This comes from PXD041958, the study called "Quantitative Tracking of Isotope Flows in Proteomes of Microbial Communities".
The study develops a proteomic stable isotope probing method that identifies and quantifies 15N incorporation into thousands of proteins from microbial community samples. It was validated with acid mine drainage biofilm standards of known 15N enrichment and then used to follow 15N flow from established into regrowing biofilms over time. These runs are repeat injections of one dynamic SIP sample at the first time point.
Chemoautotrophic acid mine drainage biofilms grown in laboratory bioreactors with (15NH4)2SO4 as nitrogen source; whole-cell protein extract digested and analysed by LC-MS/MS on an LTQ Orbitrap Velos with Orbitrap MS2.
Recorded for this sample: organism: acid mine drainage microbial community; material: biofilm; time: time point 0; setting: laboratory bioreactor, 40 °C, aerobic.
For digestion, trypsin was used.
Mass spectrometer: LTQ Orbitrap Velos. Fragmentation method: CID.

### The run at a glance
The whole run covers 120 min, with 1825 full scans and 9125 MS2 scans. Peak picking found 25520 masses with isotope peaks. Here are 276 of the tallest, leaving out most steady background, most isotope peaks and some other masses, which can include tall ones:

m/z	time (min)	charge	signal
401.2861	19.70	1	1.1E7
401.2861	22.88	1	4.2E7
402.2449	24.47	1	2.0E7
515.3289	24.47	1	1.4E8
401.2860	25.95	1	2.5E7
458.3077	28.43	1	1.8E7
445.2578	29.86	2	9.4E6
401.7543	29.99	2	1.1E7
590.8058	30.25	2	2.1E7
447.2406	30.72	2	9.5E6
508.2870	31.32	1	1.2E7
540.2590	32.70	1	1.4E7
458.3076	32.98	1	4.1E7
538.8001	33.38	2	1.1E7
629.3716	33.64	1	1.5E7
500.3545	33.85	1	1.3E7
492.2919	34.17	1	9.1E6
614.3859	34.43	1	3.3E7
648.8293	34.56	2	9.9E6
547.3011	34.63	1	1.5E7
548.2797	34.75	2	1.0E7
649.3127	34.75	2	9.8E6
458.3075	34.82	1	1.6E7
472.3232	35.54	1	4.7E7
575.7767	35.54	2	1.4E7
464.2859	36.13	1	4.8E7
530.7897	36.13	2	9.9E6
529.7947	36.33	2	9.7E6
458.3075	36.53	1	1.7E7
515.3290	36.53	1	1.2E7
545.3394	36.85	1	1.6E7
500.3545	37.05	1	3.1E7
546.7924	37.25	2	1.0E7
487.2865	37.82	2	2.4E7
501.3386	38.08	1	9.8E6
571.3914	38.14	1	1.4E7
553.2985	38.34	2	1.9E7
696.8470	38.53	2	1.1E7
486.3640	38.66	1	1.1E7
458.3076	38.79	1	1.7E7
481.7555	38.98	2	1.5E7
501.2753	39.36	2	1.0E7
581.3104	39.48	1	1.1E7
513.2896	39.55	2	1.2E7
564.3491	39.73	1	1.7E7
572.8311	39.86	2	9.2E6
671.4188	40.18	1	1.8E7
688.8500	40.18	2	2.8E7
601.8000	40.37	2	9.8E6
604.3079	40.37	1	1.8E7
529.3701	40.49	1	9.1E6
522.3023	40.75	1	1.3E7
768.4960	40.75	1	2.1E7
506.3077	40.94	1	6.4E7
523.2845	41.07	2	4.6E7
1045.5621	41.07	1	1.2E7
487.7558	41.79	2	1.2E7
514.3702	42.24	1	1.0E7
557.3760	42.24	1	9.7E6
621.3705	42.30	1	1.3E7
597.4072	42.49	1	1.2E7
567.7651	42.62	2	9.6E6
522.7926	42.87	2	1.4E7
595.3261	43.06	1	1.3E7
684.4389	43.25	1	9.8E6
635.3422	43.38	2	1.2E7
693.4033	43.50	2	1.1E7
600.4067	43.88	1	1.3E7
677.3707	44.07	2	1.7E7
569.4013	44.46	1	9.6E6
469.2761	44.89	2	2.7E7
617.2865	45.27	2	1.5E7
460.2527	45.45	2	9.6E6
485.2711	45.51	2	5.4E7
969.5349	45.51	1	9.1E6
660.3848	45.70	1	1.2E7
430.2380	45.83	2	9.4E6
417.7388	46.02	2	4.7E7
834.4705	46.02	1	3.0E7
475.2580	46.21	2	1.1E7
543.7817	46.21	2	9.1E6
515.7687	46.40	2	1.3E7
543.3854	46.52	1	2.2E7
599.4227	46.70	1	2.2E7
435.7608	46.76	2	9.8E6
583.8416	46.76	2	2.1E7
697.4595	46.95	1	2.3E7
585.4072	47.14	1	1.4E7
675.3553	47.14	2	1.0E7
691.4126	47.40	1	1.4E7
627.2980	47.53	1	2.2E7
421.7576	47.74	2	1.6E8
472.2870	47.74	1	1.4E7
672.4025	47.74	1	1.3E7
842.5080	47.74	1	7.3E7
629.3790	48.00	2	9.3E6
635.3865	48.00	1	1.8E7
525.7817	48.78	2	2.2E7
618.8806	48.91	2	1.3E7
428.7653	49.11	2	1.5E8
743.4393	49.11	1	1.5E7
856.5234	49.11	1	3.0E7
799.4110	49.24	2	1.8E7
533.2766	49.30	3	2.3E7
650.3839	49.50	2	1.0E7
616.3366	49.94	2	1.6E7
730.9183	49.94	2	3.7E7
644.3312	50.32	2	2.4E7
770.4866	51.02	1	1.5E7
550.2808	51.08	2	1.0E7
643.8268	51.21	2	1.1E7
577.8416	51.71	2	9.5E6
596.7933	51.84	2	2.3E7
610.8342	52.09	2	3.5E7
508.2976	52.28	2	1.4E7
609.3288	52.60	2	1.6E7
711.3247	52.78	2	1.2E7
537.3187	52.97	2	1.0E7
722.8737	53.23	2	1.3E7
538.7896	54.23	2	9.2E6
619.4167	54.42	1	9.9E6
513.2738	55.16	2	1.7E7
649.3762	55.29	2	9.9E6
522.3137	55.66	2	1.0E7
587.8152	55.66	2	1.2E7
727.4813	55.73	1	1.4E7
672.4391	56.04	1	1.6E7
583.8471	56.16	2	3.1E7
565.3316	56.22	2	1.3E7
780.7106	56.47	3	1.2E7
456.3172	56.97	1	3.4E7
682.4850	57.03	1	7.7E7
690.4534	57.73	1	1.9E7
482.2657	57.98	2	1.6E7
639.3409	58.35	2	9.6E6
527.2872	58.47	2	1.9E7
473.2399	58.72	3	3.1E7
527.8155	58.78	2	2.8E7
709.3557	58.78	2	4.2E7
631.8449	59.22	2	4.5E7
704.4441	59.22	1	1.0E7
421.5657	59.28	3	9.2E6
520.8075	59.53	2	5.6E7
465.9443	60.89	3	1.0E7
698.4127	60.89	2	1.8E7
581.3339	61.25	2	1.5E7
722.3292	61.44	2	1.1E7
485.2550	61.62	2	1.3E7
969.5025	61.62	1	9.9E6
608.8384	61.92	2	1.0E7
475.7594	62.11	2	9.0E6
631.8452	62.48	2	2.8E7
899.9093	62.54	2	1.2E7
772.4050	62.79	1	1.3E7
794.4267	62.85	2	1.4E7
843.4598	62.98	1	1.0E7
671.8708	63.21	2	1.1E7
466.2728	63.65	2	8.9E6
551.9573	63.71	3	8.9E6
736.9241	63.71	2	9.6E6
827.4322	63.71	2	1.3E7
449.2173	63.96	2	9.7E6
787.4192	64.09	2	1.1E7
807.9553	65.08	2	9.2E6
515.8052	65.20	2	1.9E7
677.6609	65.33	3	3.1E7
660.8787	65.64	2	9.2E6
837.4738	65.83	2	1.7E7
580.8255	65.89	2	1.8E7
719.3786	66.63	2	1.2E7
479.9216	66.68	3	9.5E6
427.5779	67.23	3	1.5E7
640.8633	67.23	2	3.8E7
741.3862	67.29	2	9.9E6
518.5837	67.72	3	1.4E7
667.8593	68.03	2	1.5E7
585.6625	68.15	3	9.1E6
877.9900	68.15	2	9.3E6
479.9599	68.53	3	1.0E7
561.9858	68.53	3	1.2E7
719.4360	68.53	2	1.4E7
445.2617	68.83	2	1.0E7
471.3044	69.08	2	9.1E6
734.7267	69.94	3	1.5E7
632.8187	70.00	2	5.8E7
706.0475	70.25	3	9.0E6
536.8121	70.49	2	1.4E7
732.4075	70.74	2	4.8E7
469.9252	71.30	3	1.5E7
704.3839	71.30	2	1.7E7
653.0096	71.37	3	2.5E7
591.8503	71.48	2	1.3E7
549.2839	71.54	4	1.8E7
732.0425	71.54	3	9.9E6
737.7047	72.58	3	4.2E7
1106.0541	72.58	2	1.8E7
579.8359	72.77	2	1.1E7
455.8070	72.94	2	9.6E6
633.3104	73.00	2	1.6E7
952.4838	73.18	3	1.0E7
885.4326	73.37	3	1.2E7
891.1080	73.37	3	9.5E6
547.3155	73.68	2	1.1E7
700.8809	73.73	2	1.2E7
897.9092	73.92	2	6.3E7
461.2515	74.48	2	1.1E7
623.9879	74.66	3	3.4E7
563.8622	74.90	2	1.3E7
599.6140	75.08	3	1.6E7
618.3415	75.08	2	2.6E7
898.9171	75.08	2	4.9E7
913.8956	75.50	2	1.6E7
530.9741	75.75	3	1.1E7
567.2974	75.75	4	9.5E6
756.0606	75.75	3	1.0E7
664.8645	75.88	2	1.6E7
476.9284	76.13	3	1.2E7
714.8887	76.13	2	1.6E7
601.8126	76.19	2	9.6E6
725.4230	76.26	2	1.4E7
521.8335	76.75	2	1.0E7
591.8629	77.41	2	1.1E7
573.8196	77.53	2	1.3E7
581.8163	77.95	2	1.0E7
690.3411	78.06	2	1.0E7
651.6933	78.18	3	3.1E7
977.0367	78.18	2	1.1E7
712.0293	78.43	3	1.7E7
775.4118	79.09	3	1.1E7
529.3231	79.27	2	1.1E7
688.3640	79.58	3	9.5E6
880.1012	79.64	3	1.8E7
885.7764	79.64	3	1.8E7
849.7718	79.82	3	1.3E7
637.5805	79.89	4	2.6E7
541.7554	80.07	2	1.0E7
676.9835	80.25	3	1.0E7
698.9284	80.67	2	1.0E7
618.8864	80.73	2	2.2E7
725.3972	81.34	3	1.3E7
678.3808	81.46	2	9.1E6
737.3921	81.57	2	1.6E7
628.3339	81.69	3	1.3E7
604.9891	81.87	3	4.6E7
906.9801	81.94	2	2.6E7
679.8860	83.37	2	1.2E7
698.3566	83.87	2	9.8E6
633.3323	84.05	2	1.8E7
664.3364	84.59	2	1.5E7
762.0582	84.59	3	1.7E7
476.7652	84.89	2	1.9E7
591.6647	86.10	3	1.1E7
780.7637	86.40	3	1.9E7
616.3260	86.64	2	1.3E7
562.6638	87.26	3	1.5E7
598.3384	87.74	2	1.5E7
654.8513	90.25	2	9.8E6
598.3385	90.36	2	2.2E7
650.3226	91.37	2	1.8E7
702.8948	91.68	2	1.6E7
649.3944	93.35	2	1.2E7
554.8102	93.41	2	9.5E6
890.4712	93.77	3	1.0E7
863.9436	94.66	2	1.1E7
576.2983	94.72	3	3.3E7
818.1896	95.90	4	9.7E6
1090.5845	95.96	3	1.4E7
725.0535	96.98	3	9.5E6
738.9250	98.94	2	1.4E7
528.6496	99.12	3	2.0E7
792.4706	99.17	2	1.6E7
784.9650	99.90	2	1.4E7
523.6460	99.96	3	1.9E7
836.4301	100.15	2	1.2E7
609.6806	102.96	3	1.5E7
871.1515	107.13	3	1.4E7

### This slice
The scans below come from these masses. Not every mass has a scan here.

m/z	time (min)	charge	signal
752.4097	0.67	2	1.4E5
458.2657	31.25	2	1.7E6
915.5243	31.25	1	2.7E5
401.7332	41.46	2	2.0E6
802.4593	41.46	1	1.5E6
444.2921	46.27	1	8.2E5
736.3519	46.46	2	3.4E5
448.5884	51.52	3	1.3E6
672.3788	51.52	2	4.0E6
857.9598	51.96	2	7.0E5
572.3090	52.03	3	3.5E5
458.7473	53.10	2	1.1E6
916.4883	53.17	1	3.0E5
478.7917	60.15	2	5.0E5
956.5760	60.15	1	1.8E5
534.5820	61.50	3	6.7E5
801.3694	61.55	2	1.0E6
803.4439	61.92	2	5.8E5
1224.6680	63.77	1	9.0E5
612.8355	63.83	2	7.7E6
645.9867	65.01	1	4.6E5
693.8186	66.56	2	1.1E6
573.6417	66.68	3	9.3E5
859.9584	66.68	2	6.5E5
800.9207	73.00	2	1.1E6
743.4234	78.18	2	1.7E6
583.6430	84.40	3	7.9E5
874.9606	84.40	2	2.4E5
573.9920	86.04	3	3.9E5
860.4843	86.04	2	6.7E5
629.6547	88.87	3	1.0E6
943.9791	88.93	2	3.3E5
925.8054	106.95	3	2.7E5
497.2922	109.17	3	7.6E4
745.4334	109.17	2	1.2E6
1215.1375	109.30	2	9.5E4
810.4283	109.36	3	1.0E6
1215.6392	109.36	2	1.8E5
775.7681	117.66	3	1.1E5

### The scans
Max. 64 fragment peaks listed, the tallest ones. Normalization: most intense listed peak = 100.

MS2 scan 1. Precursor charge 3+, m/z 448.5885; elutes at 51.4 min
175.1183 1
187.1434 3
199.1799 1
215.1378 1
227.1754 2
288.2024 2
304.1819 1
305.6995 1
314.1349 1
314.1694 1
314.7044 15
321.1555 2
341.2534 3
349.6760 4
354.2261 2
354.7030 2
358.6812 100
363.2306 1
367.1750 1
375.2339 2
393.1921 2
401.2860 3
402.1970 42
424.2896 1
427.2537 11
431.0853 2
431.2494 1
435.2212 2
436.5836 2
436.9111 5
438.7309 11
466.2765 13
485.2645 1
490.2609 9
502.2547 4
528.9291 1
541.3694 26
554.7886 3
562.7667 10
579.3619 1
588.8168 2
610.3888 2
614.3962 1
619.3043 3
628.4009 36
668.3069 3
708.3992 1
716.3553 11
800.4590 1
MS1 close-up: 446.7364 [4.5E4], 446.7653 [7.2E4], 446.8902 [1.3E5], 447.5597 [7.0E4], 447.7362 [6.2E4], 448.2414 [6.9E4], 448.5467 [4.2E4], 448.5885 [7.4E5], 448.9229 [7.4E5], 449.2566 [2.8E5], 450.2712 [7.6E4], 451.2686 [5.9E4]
Leading candidate: KVITVSPEDSLR 99%
Peak labels:
175.1183  y1
288.2024  y2
375.2339  y3
490.2609  y4
619.3043  y5
716.3553  y6
358.6812  y6²⁺
402.1970  y7²⁺
502.2547  y9²⁺
341.2534  b3
541.3694  b5
628.4009  b6
314.7044  b6²⁺
363.2306  b7²⁺
485.2645  b9²⁺
349.6760  y6-H2O²⁺
393.1921  y7-H2O²⁺
424.2896  b4-H2O
610.3888  b6-H2O
305.6995  b6-H2O²⁺
354.2261  b7-H2O²⁺
187.1434  IT-CO internal
215.1378  IT internal
314.1349  SPE internal

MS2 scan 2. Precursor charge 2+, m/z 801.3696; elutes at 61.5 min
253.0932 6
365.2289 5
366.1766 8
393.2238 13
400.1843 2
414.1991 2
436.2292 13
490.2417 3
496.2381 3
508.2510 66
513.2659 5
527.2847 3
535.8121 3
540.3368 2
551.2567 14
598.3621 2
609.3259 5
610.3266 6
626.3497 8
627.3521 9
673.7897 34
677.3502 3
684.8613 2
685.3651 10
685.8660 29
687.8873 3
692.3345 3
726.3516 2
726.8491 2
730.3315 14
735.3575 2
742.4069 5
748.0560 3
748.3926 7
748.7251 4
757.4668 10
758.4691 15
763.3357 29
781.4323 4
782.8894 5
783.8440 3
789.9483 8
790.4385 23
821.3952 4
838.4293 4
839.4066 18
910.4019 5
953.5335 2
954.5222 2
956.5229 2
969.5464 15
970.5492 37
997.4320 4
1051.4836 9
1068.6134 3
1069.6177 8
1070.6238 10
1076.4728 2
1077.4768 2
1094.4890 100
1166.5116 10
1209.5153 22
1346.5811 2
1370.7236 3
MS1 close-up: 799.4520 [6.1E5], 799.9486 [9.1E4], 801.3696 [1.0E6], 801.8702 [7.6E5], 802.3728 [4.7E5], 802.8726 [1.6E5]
Leading candidate: AALHDPSFPDDFNR 99%
Peak labels:
436.2292  y3
551.2567  y4
763.3357  y6
910.4019  y7
997.4320  y8
1094.4890  y9
1209.5153  y10
1346.5811  y11
673.7897  y11²⁺
730.3315  y12²⁺
393.2238  b4
508.2510  b5
692.3345  b7
839.4066  b8
1051.4836  b10
1166.5116  b11
1076.4728  y9-H2O
490.2417  b5-H2O
821.3952  b8-H2O
365.2289  a4
253.0932  HD internal
366.1766  LHD internal
1077.4768  y9-H2O+i

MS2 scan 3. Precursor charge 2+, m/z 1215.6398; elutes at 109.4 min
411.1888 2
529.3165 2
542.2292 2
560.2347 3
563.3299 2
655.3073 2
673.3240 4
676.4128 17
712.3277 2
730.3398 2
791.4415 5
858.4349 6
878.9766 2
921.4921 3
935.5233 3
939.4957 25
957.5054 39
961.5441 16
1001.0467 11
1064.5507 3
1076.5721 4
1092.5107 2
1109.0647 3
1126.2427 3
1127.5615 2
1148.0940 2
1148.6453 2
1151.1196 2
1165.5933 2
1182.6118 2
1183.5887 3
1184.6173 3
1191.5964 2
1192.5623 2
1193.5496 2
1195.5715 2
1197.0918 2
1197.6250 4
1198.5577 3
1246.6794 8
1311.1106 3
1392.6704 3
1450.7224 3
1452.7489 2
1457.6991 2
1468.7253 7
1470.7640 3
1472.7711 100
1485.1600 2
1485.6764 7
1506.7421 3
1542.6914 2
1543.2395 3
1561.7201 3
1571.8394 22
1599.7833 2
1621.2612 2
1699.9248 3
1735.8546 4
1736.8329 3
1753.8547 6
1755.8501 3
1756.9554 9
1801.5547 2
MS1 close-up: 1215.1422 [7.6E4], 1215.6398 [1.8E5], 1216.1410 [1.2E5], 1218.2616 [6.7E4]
Leading candidate: EIADMIGKVPEGIDAVDIALFGR selected as M+1 99%
Peak labels:
563.3299  y5
676.4128  y6
791.4415  y7
961.5441  y9
1076.5721  y10
1246.6794  y12
1472.7711  y14
1571.8394  y15
1699.9248  y16
1756.9554  y17
878.9766  y17²⁺
935.5233  y18²⁺
1001.0467  y19²⁺
560.2347  b5
673.3240  b6
730.3398  b7
858.4349  b8
957.5054  b9
1183.5887  b11
1468.7253  b14
1753.8547  b17
411.1888  b4-H2O
542.2292  b5-H2O
655.3073  b6-H2O
712.3277  b7-H2O
939.4957  b9-H2O
1165.5933  b11-H2O
1450.7224  b14-H2O
1735.8546  b17-H2O
1736.8329  b17-NH3

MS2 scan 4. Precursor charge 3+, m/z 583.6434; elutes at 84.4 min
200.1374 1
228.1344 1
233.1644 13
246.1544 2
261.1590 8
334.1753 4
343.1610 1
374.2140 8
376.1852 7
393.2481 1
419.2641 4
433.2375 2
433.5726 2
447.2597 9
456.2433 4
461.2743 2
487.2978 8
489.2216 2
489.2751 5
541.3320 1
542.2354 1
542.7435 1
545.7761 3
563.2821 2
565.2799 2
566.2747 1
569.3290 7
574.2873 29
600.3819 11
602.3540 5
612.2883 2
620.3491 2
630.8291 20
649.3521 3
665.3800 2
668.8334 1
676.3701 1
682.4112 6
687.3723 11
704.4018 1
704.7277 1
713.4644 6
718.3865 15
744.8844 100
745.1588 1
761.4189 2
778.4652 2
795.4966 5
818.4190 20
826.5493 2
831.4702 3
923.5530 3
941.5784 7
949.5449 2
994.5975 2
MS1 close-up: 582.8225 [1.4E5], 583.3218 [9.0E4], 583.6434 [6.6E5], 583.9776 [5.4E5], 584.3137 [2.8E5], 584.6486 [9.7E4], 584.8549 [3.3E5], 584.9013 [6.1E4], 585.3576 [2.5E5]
Leading candidate: IFDLIGLSEEEATRR 90%
Peak labels:
545.7761  y9²⁺
574.2873  y10²⁺
630.8291  y11²⁺
687.3723  y12²⁺
744.8844  y13²⁺
818.4190  y14²⁺
261.1590  b2
376.1852  b3
602.3540  b5
565.2799  y10-H2O²⁺
233.1644  a2

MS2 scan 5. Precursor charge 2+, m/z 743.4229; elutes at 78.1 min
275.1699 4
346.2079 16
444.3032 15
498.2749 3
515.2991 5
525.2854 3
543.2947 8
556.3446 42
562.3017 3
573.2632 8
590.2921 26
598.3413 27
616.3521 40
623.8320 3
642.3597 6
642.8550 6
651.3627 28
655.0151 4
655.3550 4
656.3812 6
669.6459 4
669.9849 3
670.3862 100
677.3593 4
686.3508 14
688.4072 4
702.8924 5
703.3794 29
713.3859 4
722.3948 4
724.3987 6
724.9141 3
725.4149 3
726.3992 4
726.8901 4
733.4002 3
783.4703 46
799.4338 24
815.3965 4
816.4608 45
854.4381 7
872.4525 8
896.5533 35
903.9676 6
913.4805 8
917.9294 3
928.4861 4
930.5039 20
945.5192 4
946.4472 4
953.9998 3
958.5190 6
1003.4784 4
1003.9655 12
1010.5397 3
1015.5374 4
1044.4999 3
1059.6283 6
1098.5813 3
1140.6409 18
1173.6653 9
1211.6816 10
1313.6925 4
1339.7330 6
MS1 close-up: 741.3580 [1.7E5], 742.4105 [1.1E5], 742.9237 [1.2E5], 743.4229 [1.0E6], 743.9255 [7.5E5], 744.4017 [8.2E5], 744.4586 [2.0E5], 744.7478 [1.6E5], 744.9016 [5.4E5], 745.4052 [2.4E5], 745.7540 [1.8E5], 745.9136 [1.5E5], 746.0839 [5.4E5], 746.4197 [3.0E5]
Leading candidate: AIQNYILNPLAQK 99%
Peak labels:
275.1699  y2
346.2079  y3
556.3446  y5
670.3862  y6
783.4703  y7
896.5533  y8
1173.6653  y10
651.3627  y11²⁺
590.2921  b5
703.3794  b6
816.4608  b7
930.5039  b8
1140.6409  b10
1211.6816  b11
1339.7330  b12
642.8550  y11-NH3²⁺
573.2632  b5-NH3
686.3508  b6-NH3
799.4338  b7-NH3
913.4805  b8-NH3
562.3017  a5

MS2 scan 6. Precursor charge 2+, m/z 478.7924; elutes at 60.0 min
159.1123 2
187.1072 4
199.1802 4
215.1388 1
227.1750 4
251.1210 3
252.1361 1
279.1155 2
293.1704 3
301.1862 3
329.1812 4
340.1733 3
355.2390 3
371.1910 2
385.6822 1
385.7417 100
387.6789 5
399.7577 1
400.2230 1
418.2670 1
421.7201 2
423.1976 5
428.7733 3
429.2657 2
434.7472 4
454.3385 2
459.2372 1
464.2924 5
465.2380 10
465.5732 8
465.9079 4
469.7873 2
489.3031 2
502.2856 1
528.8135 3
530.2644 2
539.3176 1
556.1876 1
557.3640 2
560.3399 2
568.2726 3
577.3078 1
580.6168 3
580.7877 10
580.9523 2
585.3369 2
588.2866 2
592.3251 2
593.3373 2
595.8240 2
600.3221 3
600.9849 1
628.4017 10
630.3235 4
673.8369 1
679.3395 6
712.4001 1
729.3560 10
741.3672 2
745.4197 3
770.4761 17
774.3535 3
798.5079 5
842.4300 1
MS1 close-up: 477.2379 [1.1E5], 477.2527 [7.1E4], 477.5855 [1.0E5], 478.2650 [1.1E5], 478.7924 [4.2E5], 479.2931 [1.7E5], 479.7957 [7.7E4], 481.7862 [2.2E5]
Leading candidate: VSPIAAALSK 98%
Peak labels:
418.2670  y4
489.3031  y5
560.3399  y6
770.4761  y8
385.7417  y8²⁺
187.1072  b2
539.3176  b6
159.1123  a2
469.7873  p-H2O²⁺

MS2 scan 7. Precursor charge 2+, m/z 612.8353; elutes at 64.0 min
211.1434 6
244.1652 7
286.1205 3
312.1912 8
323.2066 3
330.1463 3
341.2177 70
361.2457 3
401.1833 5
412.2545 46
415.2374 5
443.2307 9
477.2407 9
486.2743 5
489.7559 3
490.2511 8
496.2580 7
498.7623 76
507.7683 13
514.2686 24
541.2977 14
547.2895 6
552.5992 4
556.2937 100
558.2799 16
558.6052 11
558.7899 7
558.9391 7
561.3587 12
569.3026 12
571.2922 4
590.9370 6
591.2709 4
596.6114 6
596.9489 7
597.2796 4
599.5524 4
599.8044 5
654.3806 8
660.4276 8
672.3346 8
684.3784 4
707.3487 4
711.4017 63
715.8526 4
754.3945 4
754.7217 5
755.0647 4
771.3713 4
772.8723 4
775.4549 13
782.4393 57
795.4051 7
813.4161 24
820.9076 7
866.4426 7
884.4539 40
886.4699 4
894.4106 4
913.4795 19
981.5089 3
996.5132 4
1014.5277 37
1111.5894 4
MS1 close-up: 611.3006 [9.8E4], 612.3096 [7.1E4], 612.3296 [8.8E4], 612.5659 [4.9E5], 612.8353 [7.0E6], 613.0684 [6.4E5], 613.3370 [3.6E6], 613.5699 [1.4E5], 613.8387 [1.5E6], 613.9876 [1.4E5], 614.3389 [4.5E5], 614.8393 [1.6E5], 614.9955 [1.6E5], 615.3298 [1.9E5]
Leading candidate: LPTMAGLEAPPK 99%
Peak labels:
244.1652  y2
341.2177  y3
412.2545  y4
541.2977  y5
654.3806  y6
711.4017  y7
782.4393  y8
913.4795  y9
1014.5277  y10
507.7683  y10²⁺
1111.5894  y11
556.2937  y11²⁺
211.1434  b2
312.1912  b3
443.2307  b4
514.2686  b5
571.2922  b6
684.3784  b7
813.4161  b8
884.4539  b9
981.5089  b10
323.2066  y3-H2O
996.5132  y10-H2O
498.7623  y10-H2O²⁺
547.2895  y11-H2O²⁺
496.2580  b5-H2O
795.4051  b8-H2O
866.4426  b9-H2O
415.2374  a4
486.2743  a5
330.1463  PTM internal
401.1833  PTMA internal

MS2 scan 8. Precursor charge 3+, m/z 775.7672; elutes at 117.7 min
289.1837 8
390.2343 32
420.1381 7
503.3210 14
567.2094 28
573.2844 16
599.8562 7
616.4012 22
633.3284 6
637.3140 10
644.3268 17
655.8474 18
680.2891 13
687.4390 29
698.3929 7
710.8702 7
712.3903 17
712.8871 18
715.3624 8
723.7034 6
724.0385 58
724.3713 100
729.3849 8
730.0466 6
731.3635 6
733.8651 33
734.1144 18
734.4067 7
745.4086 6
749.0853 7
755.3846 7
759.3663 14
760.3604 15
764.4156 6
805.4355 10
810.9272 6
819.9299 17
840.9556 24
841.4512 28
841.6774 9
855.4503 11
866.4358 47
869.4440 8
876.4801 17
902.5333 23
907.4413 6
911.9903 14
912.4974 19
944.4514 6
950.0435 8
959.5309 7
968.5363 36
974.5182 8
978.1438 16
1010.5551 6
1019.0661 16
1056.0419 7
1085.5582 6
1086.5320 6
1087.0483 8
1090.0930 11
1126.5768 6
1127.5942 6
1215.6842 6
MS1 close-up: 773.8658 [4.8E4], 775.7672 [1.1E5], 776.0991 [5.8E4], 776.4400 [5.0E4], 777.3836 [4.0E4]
Leading candidate: unassigned

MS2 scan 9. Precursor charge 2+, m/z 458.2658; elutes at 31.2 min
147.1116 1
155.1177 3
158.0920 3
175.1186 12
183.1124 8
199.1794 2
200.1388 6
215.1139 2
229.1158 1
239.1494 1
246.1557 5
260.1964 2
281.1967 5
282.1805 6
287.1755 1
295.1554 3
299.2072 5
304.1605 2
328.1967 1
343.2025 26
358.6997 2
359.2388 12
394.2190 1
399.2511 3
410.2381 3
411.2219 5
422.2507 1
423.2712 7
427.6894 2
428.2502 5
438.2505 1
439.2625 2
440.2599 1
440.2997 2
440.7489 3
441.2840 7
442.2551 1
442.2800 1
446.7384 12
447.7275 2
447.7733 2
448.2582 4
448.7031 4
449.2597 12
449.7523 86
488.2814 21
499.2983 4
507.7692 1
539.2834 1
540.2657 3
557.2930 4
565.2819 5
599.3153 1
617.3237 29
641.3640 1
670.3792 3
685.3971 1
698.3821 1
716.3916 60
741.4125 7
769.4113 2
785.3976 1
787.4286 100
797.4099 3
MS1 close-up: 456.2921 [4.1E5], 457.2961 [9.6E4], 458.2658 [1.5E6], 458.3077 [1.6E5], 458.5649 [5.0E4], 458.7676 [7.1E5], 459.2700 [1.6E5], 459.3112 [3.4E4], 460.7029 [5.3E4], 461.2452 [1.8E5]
Leading candidate: KAVEEIAR 99%
Peak labels:
175.1186  y1
246.1557  y2
359.2388  y3
488.2814  y4
617.3237  y5
716.3916  y6
358.6997  y6²⁺
787.4286  y7
394.2190  y7²⁺
200.1388  b2
299.2072  b3
428.2502  b4
557.2930  b5
670.3792  b6
741.4125  b7
158.0920  y1-NH3
599.3153  y5-H2O
698.3821  y6-H2O
769.4113  y7-H2O
183.1124  b2-NH3
281.1967  b3-H2O
282.1805  b3-NH3
410.2381  b4-H2O
411.2219  b4-NH3
539.2834  b5-H2O
540.2657  b5-NH3
449.2597  p-H2O²⁺
449.7523  p-NH3²⁺
229.1158  VE internal

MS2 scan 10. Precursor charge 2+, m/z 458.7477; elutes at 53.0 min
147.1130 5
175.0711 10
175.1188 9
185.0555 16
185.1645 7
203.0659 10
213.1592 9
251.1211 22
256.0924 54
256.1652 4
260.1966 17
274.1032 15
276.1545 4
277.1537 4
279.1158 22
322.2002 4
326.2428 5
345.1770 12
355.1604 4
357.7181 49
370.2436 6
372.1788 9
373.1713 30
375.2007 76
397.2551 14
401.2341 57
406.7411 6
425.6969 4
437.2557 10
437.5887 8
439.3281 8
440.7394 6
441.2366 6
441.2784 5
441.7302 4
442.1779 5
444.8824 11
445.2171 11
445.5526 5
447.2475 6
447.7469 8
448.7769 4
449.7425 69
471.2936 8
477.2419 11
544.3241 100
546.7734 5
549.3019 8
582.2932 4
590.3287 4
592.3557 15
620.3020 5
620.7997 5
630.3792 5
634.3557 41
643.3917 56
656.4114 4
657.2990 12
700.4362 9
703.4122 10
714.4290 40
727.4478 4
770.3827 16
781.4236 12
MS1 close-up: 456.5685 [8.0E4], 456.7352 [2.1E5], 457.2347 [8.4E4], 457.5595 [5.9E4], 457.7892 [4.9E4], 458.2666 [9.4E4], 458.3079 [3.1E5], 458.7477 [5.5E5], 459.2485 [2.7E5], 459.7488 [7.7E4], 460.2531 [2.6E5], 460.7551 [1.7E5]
Leading candidate: DSAVFHLK 99%
Peak labels:
147.1130  y1
260.1966  y2
397.2551  y3
544.3241  y4
643.3917  y5
322.2002  y5²⁺
714.4290  y6
357.7181  y6²⁺
401.2341  y7²⁺
203.0659  b2
274.1032  b3
373.1713  b4
657.2990  b6
770.3827  b7
185.0555  b2-H2O
256.0924  b3-H2O
355.1604  b4-H2O
175.0711  a2
345.1770  a4
449.7425  p-H2O²⁺

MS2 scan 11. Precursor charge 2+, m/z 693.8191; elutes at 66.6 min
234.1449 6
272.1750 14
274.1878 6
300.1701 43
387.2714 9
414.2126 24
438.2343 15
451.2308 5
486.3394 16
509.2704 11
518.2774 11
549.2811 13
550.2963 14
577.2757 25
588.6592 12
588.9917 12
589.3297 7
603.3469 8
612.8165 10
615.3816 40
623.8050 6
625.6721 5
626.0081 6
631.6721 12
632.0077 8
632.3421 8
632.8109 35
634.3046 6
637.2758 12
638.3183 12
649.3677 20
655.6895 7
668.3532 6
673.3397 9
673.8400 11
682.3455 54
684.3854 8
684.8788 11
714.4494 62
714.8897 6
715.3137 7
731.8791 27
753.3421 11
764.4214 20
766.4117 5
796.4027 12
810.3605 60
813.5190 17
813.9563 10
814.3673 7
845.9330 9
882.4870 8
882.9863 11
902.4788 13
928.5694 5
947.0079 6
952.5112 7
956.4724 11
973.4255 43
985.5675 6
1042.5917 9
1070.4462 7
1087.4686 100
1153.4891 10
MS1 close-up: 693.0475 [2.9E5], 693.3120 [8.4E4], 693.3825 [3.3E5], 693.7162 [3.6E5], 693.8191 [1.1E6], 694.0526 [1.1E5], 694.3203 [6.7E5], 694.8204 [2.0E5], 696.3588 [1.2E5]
Leading candidate: LWNYGDEAGFSK 99%
Peak labels:
234.1449  y2
438.2343  y4
509.2704  y5
638.3183  y6
753.3421  y7
810.3605  y8
973.4255  y9
1087.4686  y10
637.2758  y11²⁺
300.1701  b2
414.2126  b3
577.2757  b4
634.3046  b5
1153.4891  b10
1070.4462  y10-NH3
272.1750  a2
549.2811  a4

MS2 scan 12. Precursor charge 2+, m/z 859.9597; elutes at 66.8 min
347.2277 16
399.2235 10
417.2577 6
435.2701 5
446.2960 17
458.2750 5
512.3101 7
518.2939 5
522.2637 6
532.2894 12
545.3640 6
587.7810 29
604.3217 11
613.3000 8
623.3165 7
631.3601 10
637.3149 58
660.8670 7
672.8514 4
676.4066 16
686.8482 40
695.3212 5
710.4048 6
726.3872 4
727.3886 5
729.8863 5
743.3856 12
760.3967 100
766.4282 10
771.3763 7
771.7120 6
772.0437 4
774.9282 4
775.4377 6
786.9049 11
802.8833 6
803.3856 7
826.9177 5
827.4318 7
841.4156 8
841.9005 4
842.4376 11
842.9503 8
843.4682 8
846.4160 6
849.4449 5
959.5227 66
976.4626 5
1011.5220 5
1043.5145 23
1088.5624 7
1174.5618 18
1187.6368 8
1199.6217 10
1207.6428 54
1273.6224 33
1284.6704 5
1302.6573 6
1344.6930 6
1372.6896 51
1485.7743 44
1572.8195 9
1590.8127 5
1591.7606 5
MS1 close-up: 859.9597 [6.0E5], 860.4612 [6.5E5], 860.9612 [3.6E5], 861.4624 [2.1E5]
Leading candidate: FIRDVEPGEMVVISK 99%
Peak labels:
347.2277  y3
446.2960  y4
545.3640  y5
676.4066  y6
959.5227  y9
1088.5624  y10
1187.6368  y11
1302.6573  y12
729.8863  y13²⁺
417.2577  b3
532.2894  b4
631.3601  b5
760.3967  b6
1043.5145  b9
522.2637  b9²⁺
1174.5618  b10
587.7810  b10²⁺
1273.6224  b11
637.3149  b11²⁺
1372.6896  b12
686.8482  b12²⁺
1485.7743  b13
743.3856  b13²⁺
1572.8195  b14
786.9049  b14²⁺
1344.6930  a12
613.3000  PGEMVV internal

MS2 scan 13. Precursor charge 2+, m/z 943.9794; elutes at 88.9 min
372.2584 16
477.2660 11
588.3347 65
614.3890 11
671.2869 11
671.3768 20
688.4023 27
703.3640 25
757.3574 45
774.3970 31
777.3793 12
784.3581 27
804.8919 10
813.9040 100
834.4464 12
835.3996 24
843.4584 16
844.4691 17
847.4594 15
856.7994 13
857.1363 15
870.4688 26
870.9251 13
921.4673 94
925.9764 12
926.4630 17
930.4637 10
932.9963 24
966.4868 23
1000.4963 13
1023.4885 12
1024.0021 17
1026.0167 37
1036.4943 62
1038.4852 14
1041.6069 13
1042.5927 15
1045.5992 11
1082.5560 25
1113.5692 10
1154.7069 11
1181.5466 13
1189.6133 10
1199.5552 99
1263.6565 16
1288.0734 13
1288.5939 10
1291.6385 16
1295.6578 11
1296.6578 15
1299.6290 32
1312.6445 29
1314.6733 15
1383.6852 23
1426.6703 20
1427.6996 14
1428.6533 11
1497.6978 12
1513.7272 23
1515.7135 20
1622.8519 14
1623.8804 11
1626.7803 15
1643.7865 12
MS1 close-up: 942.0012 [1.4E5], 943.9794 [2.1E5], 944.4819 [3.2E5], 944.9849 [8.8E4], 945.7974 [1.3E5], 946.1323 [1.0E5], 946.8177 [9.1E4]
Leading candidate: FILSNLYDFADSEKPK 99%
Peak labels:
372.2584  y3
588.3347  y5
703.3640  y6
774.3970  y7
921.4673  y8
1036.4943  y9
1199.5552  y10
1312.6445  y11
1426.6703  y12
1513.7272  y13
757.3574  y13²⁺
1626.7803  y14
813.9040  y14²⁺
688.4023  b6
966.4868  b8
1113.5692  b9
1299.6290  b11
1515.7135  b13
1643.7865  b14
870.9251  b15²⁺
1181.5466  y10-H2O
804.8919  y14-H2O²⁺
671.3768  b6-NH3
834.4464  b7-NH3
1497.6978  b13-H2O

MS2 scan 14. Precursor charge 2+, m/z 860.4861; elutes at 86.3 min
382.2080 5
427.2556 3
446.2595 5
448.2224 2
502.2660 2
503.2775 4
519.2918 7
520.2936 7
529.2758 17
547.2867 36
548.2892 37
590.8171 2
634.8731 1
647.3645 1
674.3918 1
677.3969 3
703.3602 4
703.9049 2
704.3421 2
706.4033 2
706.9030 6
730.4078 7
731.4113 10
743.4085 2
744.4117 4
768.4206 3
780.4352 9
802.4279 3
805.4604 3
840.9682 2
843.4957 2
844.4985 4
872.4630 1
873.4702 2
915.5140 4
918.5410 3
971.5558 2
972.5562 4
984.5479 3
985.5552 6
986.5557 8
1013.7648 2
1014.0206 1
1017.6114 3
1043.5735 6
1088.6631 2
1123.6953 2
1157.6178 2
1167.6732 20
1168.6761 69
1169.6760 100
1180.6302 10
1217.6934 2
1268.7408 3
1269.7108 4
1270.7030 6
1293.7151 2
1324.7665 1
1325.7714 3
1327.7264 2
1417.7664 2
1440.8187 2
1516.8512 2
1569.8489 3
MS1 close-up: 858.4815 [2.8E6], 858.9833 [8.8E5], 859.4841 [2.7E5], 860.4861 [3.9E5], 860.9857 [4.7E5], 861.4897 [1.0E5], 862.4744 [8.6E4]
Leading candidate: AIEIIHQIVAEAEVGK 90%
Peak labels:
503.2775  y5
703.3602  y7
802.4279  y8
915.5140  y9
1043.5735  y10
1180.6302  y11
590.8171  y11²⁺
1293.7151  y12
647.3645  y12²⁺
703.9049  y13²⁺
768.4206  y14²⁺
427.2556  b4
677.3969  b6
805.4604  b7
918.5410  b8
1017.6114  b9
1088.6631  b10
1217.6934  b11
1417.7664  b13
1516.8512  b14
1270.7030  b12-H2O

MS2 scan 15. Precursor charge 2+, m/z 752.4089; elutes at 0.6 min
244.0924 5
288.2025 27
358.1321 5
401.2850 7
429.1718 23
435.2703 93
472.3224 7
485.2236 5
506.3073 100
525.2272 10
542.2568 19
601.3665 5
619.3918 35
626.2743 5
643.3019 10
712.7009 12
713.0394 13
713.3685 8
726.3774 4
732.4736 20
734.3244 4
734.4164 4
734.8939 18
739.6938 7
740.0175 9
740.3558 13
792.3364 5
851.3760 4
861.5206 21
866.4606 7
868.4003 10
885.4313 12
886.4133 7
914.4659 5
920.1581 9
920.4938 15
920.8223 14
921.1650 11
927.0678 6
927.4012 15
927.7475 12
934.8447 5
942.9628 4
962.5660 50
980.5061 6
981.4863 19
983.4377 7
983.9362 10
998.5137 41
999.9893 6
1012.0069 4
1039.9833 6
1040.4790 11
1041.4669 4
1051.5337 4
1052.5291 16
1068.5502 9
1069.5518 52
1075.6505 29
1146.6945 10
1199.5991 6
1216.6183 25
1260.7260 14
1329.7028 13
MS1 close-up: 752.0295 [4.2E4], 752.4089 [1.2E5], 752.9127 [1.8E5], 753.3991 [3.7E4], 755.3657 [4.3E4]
Leading candidate: NENALTELLAFLR 99%
Peak labels:
288.2025  y2
435.2703  y3
506.3073  y4
619.3918  y5
732.4736  y6
861.5206  y7
962.5660  y8
1075.6505  y9
1146.6945  y10
1260.7260  y11
244.0924  b2
358.1321  b3
429.1718  b4
542.2568  b5
643.3019  b6
885.4313  b8
998.5137  b9
1069.5518  b10
1216.6183  b11
1329.7028  b12
525.2272  b5-NH3
626.2743  b6-NH3
868.4003  b8-NH3
980.5061  b9-H2O
981.4863  b9-NH3
1051.5337  b10-H2O
1052.5291  b10-NH3
1199.5991  b11-NH3

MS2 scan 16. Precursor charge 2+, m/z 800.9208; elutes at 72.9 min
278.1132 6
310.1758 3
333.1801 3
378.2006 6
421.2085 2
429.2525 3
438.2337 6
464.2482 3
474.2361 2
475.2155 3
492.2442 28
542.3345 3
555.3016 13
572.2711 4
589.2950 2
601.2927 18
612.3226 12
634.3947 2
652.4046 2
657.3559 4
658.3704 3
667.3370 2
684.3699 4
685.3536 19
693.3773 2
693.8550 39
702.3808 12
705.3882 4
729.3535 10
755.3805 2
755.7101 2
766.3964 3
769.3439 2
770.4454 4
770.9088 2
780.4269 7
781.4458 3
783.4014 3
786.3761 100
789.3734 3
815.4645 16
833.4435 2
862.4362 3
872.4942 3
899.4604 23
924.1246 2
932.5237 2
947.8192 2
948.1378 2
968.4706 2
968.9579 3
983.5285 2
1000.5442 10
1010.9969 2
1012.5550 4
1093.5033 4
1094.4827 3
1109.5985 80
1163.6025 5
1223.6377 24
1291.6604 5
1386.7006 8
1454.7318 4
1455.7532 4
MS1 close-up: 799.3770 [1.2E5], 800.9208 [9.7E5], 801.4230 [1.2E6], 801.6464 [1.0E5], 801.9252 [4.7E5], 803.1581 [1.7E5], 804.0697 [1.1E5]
Leading candidate: TLYNPIIGQYQYK 99%
Peak labels:
310.1758  y2
438.2337  y3
601.2927  y4
729.3535  y5
786.3761  y6
899.4604  y7
1109.5985  y9
555.3016  y9²⁺
1223.6377  y10
612.3226  y10²⁺
1386.7006  y11
693.8550  y11²⁺
378.2006  b3
492.2442  b4
589.2950  b5
702.3808  b6
815.4645  b7
1000.5442  b9
1163.6025  b10
1291.6604  b11
1454.7318  b12
421.2085  y3-NH3
769.3439  y6-NH3
474.2361  b4-H2O
475.2155  b4-NH3
572.2711  b5-NH3
684.3699  b6-H2O
685.3536  b6-NH3
464.2482  a4
278.1132  YN internal

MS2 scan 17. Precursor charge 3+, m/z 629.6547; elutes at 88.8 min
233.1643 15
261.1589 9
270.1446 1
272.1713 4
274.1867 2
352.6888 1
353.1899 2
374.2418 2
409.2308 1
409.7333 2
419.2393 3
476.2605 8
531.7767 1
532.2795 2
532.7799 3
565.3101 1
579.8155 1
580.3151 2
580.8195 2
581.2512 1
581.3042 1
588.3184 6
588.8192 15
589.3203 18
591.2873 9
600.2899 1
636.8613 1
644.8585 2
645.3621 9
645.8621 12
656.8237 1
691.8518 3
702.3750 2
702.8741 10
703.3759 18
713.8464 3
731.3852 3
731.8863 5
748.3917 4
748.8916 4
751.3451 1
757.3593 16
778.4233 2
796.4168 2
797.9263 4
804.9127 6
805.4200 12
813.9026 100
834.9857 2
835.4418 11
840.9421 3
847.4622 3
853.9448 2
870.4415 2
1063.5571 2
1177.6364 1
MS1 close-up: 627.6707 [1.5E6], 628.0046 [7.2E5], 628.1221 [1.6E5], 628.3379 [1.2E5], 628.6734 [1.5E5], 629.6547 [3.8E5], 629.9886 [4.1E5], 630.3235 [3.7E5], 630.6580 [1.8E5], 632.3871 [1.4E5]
Leading candidate: FILSNLYDFADSEKPK 90%
Peak labels:
600.2899  y10²⁺
656.8237  y11²⁺
713.8464  y12²⁺
757.3593  y13²⁺
813.9026  y14²⁺
870.4415  y15²⁺
261.1589  b2
374.2418  b3
233.1643  a2

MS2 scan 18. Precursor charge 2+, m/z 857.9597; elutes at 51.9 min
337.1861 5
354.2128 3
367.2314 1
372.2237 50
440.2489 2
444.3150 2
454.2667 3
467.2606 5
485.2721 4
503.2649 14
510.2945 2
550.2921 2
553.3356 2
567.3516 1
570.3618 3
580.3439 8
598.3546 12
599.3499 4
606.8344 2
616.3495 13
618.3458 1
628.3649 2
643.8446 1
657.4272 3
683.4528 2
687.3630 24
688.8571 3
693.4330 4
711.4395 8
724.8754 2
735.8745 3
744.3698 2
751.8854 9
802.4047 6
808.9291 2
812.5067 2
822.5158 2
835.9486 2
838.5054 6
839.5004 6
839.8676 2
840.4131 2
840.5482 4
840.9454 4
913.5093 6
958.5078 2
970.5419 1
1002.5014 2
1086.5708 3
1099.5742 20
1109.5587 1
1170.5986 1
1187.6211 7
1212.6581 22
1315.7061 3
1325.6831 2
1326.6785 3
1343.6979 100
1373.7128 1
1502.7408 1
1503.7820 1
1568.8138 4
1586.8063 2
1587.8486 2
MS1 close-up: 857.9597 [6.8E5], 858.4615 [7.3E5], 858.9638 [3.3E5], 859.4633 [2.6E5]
Leading candidate: VIESVTQRGELMPQK 99%
Peak labels:
372.2237  y3
503.2649  y4
616.3495  y5
802.4047  y7
958.5078  y8
1086.5708  y9
1187.6211  y10
643.8446  y11²⁺
1373.7128  y12
687.3630  y12²⁺
751.8854  y13²⁺
913.5093  b8
1099.5742  b10
550.2921  b10²⁺
1212.6581  b11
606.8344  b11²⁺
1343.6979  b12
1568.8138  b14
354.2128  y3-H2O
1170.5986  y10-NH3
510.2945  b5-H2O
1325.6831  b12-H2O
1326.6785  b12-NH3
1315.7061  a12

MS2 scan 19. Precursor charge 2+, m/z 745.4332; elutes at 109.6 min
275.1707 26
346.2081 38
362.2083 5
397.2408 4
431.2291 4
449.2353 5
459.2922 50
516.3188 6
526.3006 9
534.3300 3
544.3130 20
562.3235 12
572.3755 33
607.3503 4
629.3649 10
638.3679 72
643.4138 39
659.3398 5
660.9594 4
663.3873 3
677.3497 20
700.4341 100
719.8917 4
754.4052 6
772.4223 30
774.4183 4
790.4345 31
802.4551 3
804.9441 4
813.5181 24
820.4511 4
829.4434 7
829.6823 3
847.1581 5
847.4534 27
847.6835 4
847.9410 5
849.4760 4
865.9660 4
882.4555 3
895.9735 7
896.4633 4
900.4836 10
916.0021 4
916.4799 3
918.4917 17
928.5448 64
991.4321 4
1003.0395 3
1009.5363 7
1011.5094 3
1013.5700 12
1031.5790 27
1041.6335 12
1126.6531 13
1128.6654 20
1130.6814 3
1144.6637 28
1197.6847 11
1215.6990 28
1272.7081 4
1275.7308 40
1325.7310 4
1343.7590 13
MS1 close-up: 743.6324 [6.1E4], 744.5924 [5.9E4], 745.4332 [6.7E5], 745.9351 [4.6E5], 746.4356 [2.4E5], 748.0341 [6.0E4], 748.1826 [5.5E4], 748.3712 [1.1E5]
Leading candidate: TIFSLDLGALLAGAK 99%
Peak labels:
275.1707  y3
346.2081  y4
459.2922  y5
572.3755  y6
643.4138  y7
700.4341  y8
813.5181  y9
928.5448  y10
1041.6335  y11
1128.6654  y12
1275.7308  y13
638.3679  y13²⁺
362.2083  b3
449.2353  b4
562.3235  b5
677.3497  b6
790.4345  b7
847.4534  b8
918.4917  b9
1031.5790  b10
1144.6637  b11
1215.6990  b12
1272.7081  b13
1343.7590  b14
629.3649  y13-H2O²⁺
431.2291  b4-H2O
544.3130  b5-H2O
659.3398  b6-H2O
772.4223  b7-H2O
829.4434  b8-H2O
900.4836  b9-H2O
1013.5700  b10-H2O
1126.6531  b11-H2O
1197.6847  b12-H2O
534.3300  a5

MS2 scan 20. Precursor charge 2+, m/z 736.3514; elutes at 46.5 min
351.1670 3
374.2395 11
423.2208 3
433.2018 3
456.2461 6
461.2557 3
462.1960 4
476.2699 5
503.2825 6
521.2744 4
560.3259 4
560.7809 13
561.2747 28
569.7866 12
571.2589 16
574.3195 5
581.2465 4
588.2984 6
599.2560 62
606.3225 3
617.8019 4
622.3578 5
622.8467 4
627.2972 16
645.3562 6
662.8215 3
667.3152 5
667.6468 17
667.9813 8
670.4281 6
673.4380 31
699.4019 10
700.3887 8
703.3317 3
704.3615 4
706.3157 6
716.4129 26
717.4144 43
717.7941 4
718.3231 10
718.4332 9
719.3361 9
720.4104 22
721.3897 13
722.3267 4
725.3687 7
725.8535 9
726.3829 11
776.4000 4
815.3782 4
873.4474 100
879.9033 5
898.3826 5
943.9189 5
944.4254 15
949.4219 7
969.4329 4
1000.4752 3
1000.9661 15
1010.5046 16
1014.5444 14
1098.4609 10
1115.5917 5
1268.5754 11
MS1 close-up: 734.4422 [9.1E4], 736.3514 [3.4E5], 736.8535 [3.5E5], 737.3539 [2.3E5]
Leading candidate: FADQHPMAAEGIGK 99%
Peak labels:
374.2395  y4
503.2825  y5
574.3195  y6
645.3562  y7
776.4000  y8
873.4474  y9
1010.5046  y10
569.7866  y11²⁺
627.2972  y12²⁺
662.8215  y13²⁺
462.1960  b4
599.2560  b5
898.3826  b8
969.4329  b9
1098.4609  b10
1268.5754  b12
560.7809  y11-H2O²⁺
561.2747  y11-NH3²⁺
581.2465  b5-H2O
571.2589  a5

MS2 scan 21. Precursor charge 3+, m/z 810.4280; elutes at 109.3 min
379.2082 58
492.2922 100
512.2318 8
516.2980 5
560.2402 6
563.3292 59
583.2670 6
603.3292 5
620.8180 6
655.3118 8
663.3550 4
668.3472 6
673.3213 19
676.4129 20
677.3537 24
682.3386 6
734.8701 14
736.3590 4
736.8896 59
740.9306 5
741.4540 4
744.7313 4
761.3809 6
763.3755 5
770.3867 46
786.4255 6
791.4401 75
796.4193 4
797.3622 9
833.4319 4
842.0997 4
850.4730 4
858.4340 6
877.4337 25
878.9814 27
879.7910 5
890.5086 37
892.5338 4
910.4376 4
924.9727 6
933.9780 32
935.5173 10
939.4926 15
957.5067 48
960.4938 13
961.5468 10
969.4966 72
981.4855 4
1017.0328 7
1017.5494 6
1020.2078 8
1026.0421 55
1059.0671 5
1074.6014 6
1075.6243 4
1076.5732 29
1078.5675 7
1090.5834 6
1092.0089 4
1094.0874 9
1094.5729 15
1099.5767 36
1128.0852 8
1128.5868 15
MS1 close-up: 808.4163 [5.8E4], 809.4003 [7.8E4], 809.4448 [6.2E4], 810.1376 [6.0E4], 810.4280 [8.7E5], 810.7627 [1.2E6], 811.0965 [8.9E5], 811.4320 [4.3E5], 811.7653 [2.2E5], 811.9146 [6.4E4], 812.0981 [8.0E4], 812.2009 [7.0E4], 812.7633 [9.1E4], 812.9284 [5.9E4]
Leading candidate: EIADMIGKVPEGIDAVDIALFGR 99%
Peak labels:
379.2082  y3
492.2922  y4
563.3292  y5
676.4129  y6
791.4401  y7
890.5086  y8
961.5468  y9
1076.5732  y10
736.8896  y14²⁺
786.4255  y15²⁺
850.4730  y16²⁺
878.9814  y17²⁺
935.5173  y18²⁺
560.2402  b5
673.3213  b6
858.4340  b8
957.5067  b9
620.8180  b12²⁺
677.3537  b13²⁺
734.8701  b14²⁺
770.3867  b15²⁺
877.4337  b17²⁺
933.9780  b18²⁺
969.4966  b19²⁺
1026.0421  b20²⁺
1099.5767  b21²⁺
1128.0852  b22²⁺
655.3118  b6-H2O
939.4926  b9-H2O
668.3472  b13-H2O²⁺
761.3809  b15-H2O²⁺
924.9727  b18-H2O²⁺
960.4938  b19-H2O²⁺
1017.0328  b20-H2O²⁺
512.2318  PEGID internal
583.2670  PEGIDA internal
1128.5868  b22²⁺+i

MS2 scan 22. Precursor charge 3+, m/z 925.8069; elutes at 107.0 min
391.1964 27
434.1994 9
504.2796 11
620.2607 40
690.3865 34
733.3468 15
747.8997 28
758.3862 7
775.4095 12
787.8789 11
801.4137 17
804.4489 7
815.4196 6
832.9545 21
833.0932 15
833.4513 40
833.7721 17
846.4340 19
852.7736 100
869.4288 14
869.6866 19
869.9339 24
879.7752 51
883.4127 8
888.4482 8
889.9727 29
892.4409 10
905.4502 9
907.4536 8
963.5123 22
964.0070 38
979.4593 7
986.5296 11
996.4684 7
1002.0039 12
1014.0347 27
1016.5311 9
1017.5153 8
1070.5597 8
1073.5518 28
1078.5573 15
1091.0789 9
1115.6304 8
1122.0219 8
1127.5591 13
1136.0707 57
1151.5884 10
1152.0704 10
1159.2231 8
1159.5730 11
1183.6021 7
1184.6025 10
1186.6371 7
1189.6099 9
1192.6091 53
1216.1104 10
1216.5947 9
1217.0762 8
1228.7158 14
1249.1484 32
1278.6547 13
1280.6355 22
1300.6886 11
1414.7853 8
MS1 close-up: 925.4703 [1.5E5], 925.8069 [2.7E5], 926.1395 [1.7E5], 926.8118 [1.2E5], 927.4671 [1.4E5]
Leading candidate: NYLLDETFNGLDPSGVFFLKDTIR selected as M+1 99%
Peak labels:
690.3865  y12²⁺
747.8997  y13²⁺
804.4489  y14²⁺
832.9545  y15²⁺
889.9727  y16²⁺
963.5123  y17²⁺
1014.0347  y18²⁺
1078.5573  y19²⁺
1192.6091  y21²⁺
1249.1484  y22²⁺
391.1964  b3
504.2796  b4
996.4684  b8
1280.6355  b11
1136.0707  b20²⁺
1183.6021  y21-H2O²⁺
1127.5591  b20-NH3²⁺
833.4513  y15²⁺+i
964.0070  y17²⁺+i

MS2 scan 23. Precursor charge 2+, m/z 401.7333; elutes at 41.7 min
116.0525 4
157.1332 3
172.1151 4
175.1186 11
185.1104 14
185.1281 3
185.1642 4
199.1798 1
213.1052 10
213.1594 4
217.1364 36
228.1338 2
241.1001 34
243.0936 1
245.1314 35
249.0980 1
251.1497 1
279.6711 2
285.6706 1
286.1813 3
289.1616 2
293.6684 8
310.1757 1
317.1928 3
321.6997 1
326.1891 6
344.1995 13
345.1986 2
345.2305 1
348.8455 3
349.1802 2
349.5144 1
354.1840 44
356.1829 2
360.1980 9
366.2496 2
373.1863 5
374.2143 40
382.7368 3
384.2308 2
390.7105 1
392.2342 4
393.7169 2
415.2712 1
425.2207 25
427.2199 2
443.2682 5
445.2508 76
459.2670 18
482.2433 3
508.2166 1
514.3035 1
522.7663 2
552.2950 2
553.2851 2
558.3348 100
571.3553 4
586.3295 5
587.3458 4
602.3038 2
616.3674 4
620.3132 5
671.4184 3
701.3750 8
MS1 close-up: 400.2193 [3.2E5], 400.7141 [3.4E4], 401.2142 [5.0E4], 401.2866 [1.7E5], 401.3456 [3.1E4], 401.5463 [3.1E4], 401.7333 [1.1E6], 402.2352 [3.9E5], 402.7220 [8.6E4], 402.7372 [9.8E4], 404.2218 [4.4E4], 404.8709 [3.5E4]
Leading candidate: MIVVANR 99%
Peak labels:
175.1186  y1
289.1616  y2
360.1980  y3
459.2670  y4
558.3348  y5
279.6711  y5²⁺
671.4184  y6
245.1314  b2
344.1995  b3
443.2682  b4
514.3035  b5
326.1891  b3-H2O
217.1364  a2
415.2712  a4

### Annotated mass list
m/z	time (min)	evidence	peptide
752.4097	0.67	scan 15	NENALTELLAFLR
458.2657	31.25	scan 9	KAVEEIAR
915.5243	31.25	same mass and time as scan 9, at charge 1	KAVEEIAR
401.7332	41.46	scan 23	MIVVANR
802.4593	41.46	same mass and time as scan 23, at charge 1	MIVVANR
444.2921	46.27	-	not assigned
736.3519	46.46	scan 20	FADQHPMAAEGIGK
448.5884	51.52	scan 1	KVITVSPEDSLR
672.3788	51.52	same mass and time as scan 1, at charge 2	KVITVSPEDSLR
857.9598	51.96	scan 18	VIESVTQRGELMPQK
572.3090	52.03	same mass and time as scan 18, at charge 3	VIESVTQRGELMPQK
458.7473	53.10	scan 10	DSAVFHLK
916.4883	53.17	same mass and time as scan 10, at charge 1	DSAVFHLK
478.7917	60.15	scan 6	VSPIAAALSK
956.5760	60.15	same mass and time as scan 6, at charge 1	VSPIAAALSK
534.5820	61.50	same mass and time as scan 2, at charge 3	AALHDPSFPDDFNR
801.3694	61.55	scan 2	AALHDPSFPDDFNR
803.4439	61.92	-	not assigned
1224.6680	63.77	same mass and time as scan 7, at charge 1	LPTMAGLEAPPK
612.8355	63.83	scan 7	LPTMAGLEAPPK
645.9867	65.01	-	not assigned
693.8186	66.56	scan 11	LWNYGDEAGFSK
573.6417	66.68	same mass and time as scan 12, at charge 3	FIRDVEPGEMVVISK
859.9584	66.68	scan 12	FIRDVEPGEMVVISK
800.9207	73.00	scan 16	TLYNPIIGQYQYK
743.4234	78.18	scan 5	AIQNYILNPLAQK
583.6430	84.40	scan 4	IFDLIGLSEEEATRR
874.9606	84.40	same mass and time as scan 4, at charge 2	IFDLIGLSEEEATRR
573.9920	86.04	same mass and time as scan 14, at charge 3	AIEIIHQIVAEAEVGK
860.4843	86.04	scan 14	AIEIIHQIVAEAEVGK
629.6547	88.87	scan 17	FILSNLYDFADSEKPK
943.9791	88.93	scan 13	FILSNLYDFADSEKPK
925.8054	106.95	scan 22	NYLLDETFNGLDPSGVFFLKDTIR selected as M+1
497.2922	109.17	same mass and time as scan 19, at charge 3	TIFSLDLGALLAGAK
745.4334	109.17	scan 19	TIFSLDLGALLAGAK
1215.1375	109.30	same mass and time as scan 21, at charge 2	EIADMIGKVPEGIDAVDIALFGR
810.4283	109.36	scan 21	EIADMIGKVPEGIDAVDIALFGR
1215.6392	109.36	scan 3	EIADMIGKVPEGIDAVDIALFGR selected as M+1
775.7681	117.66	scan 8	not assigned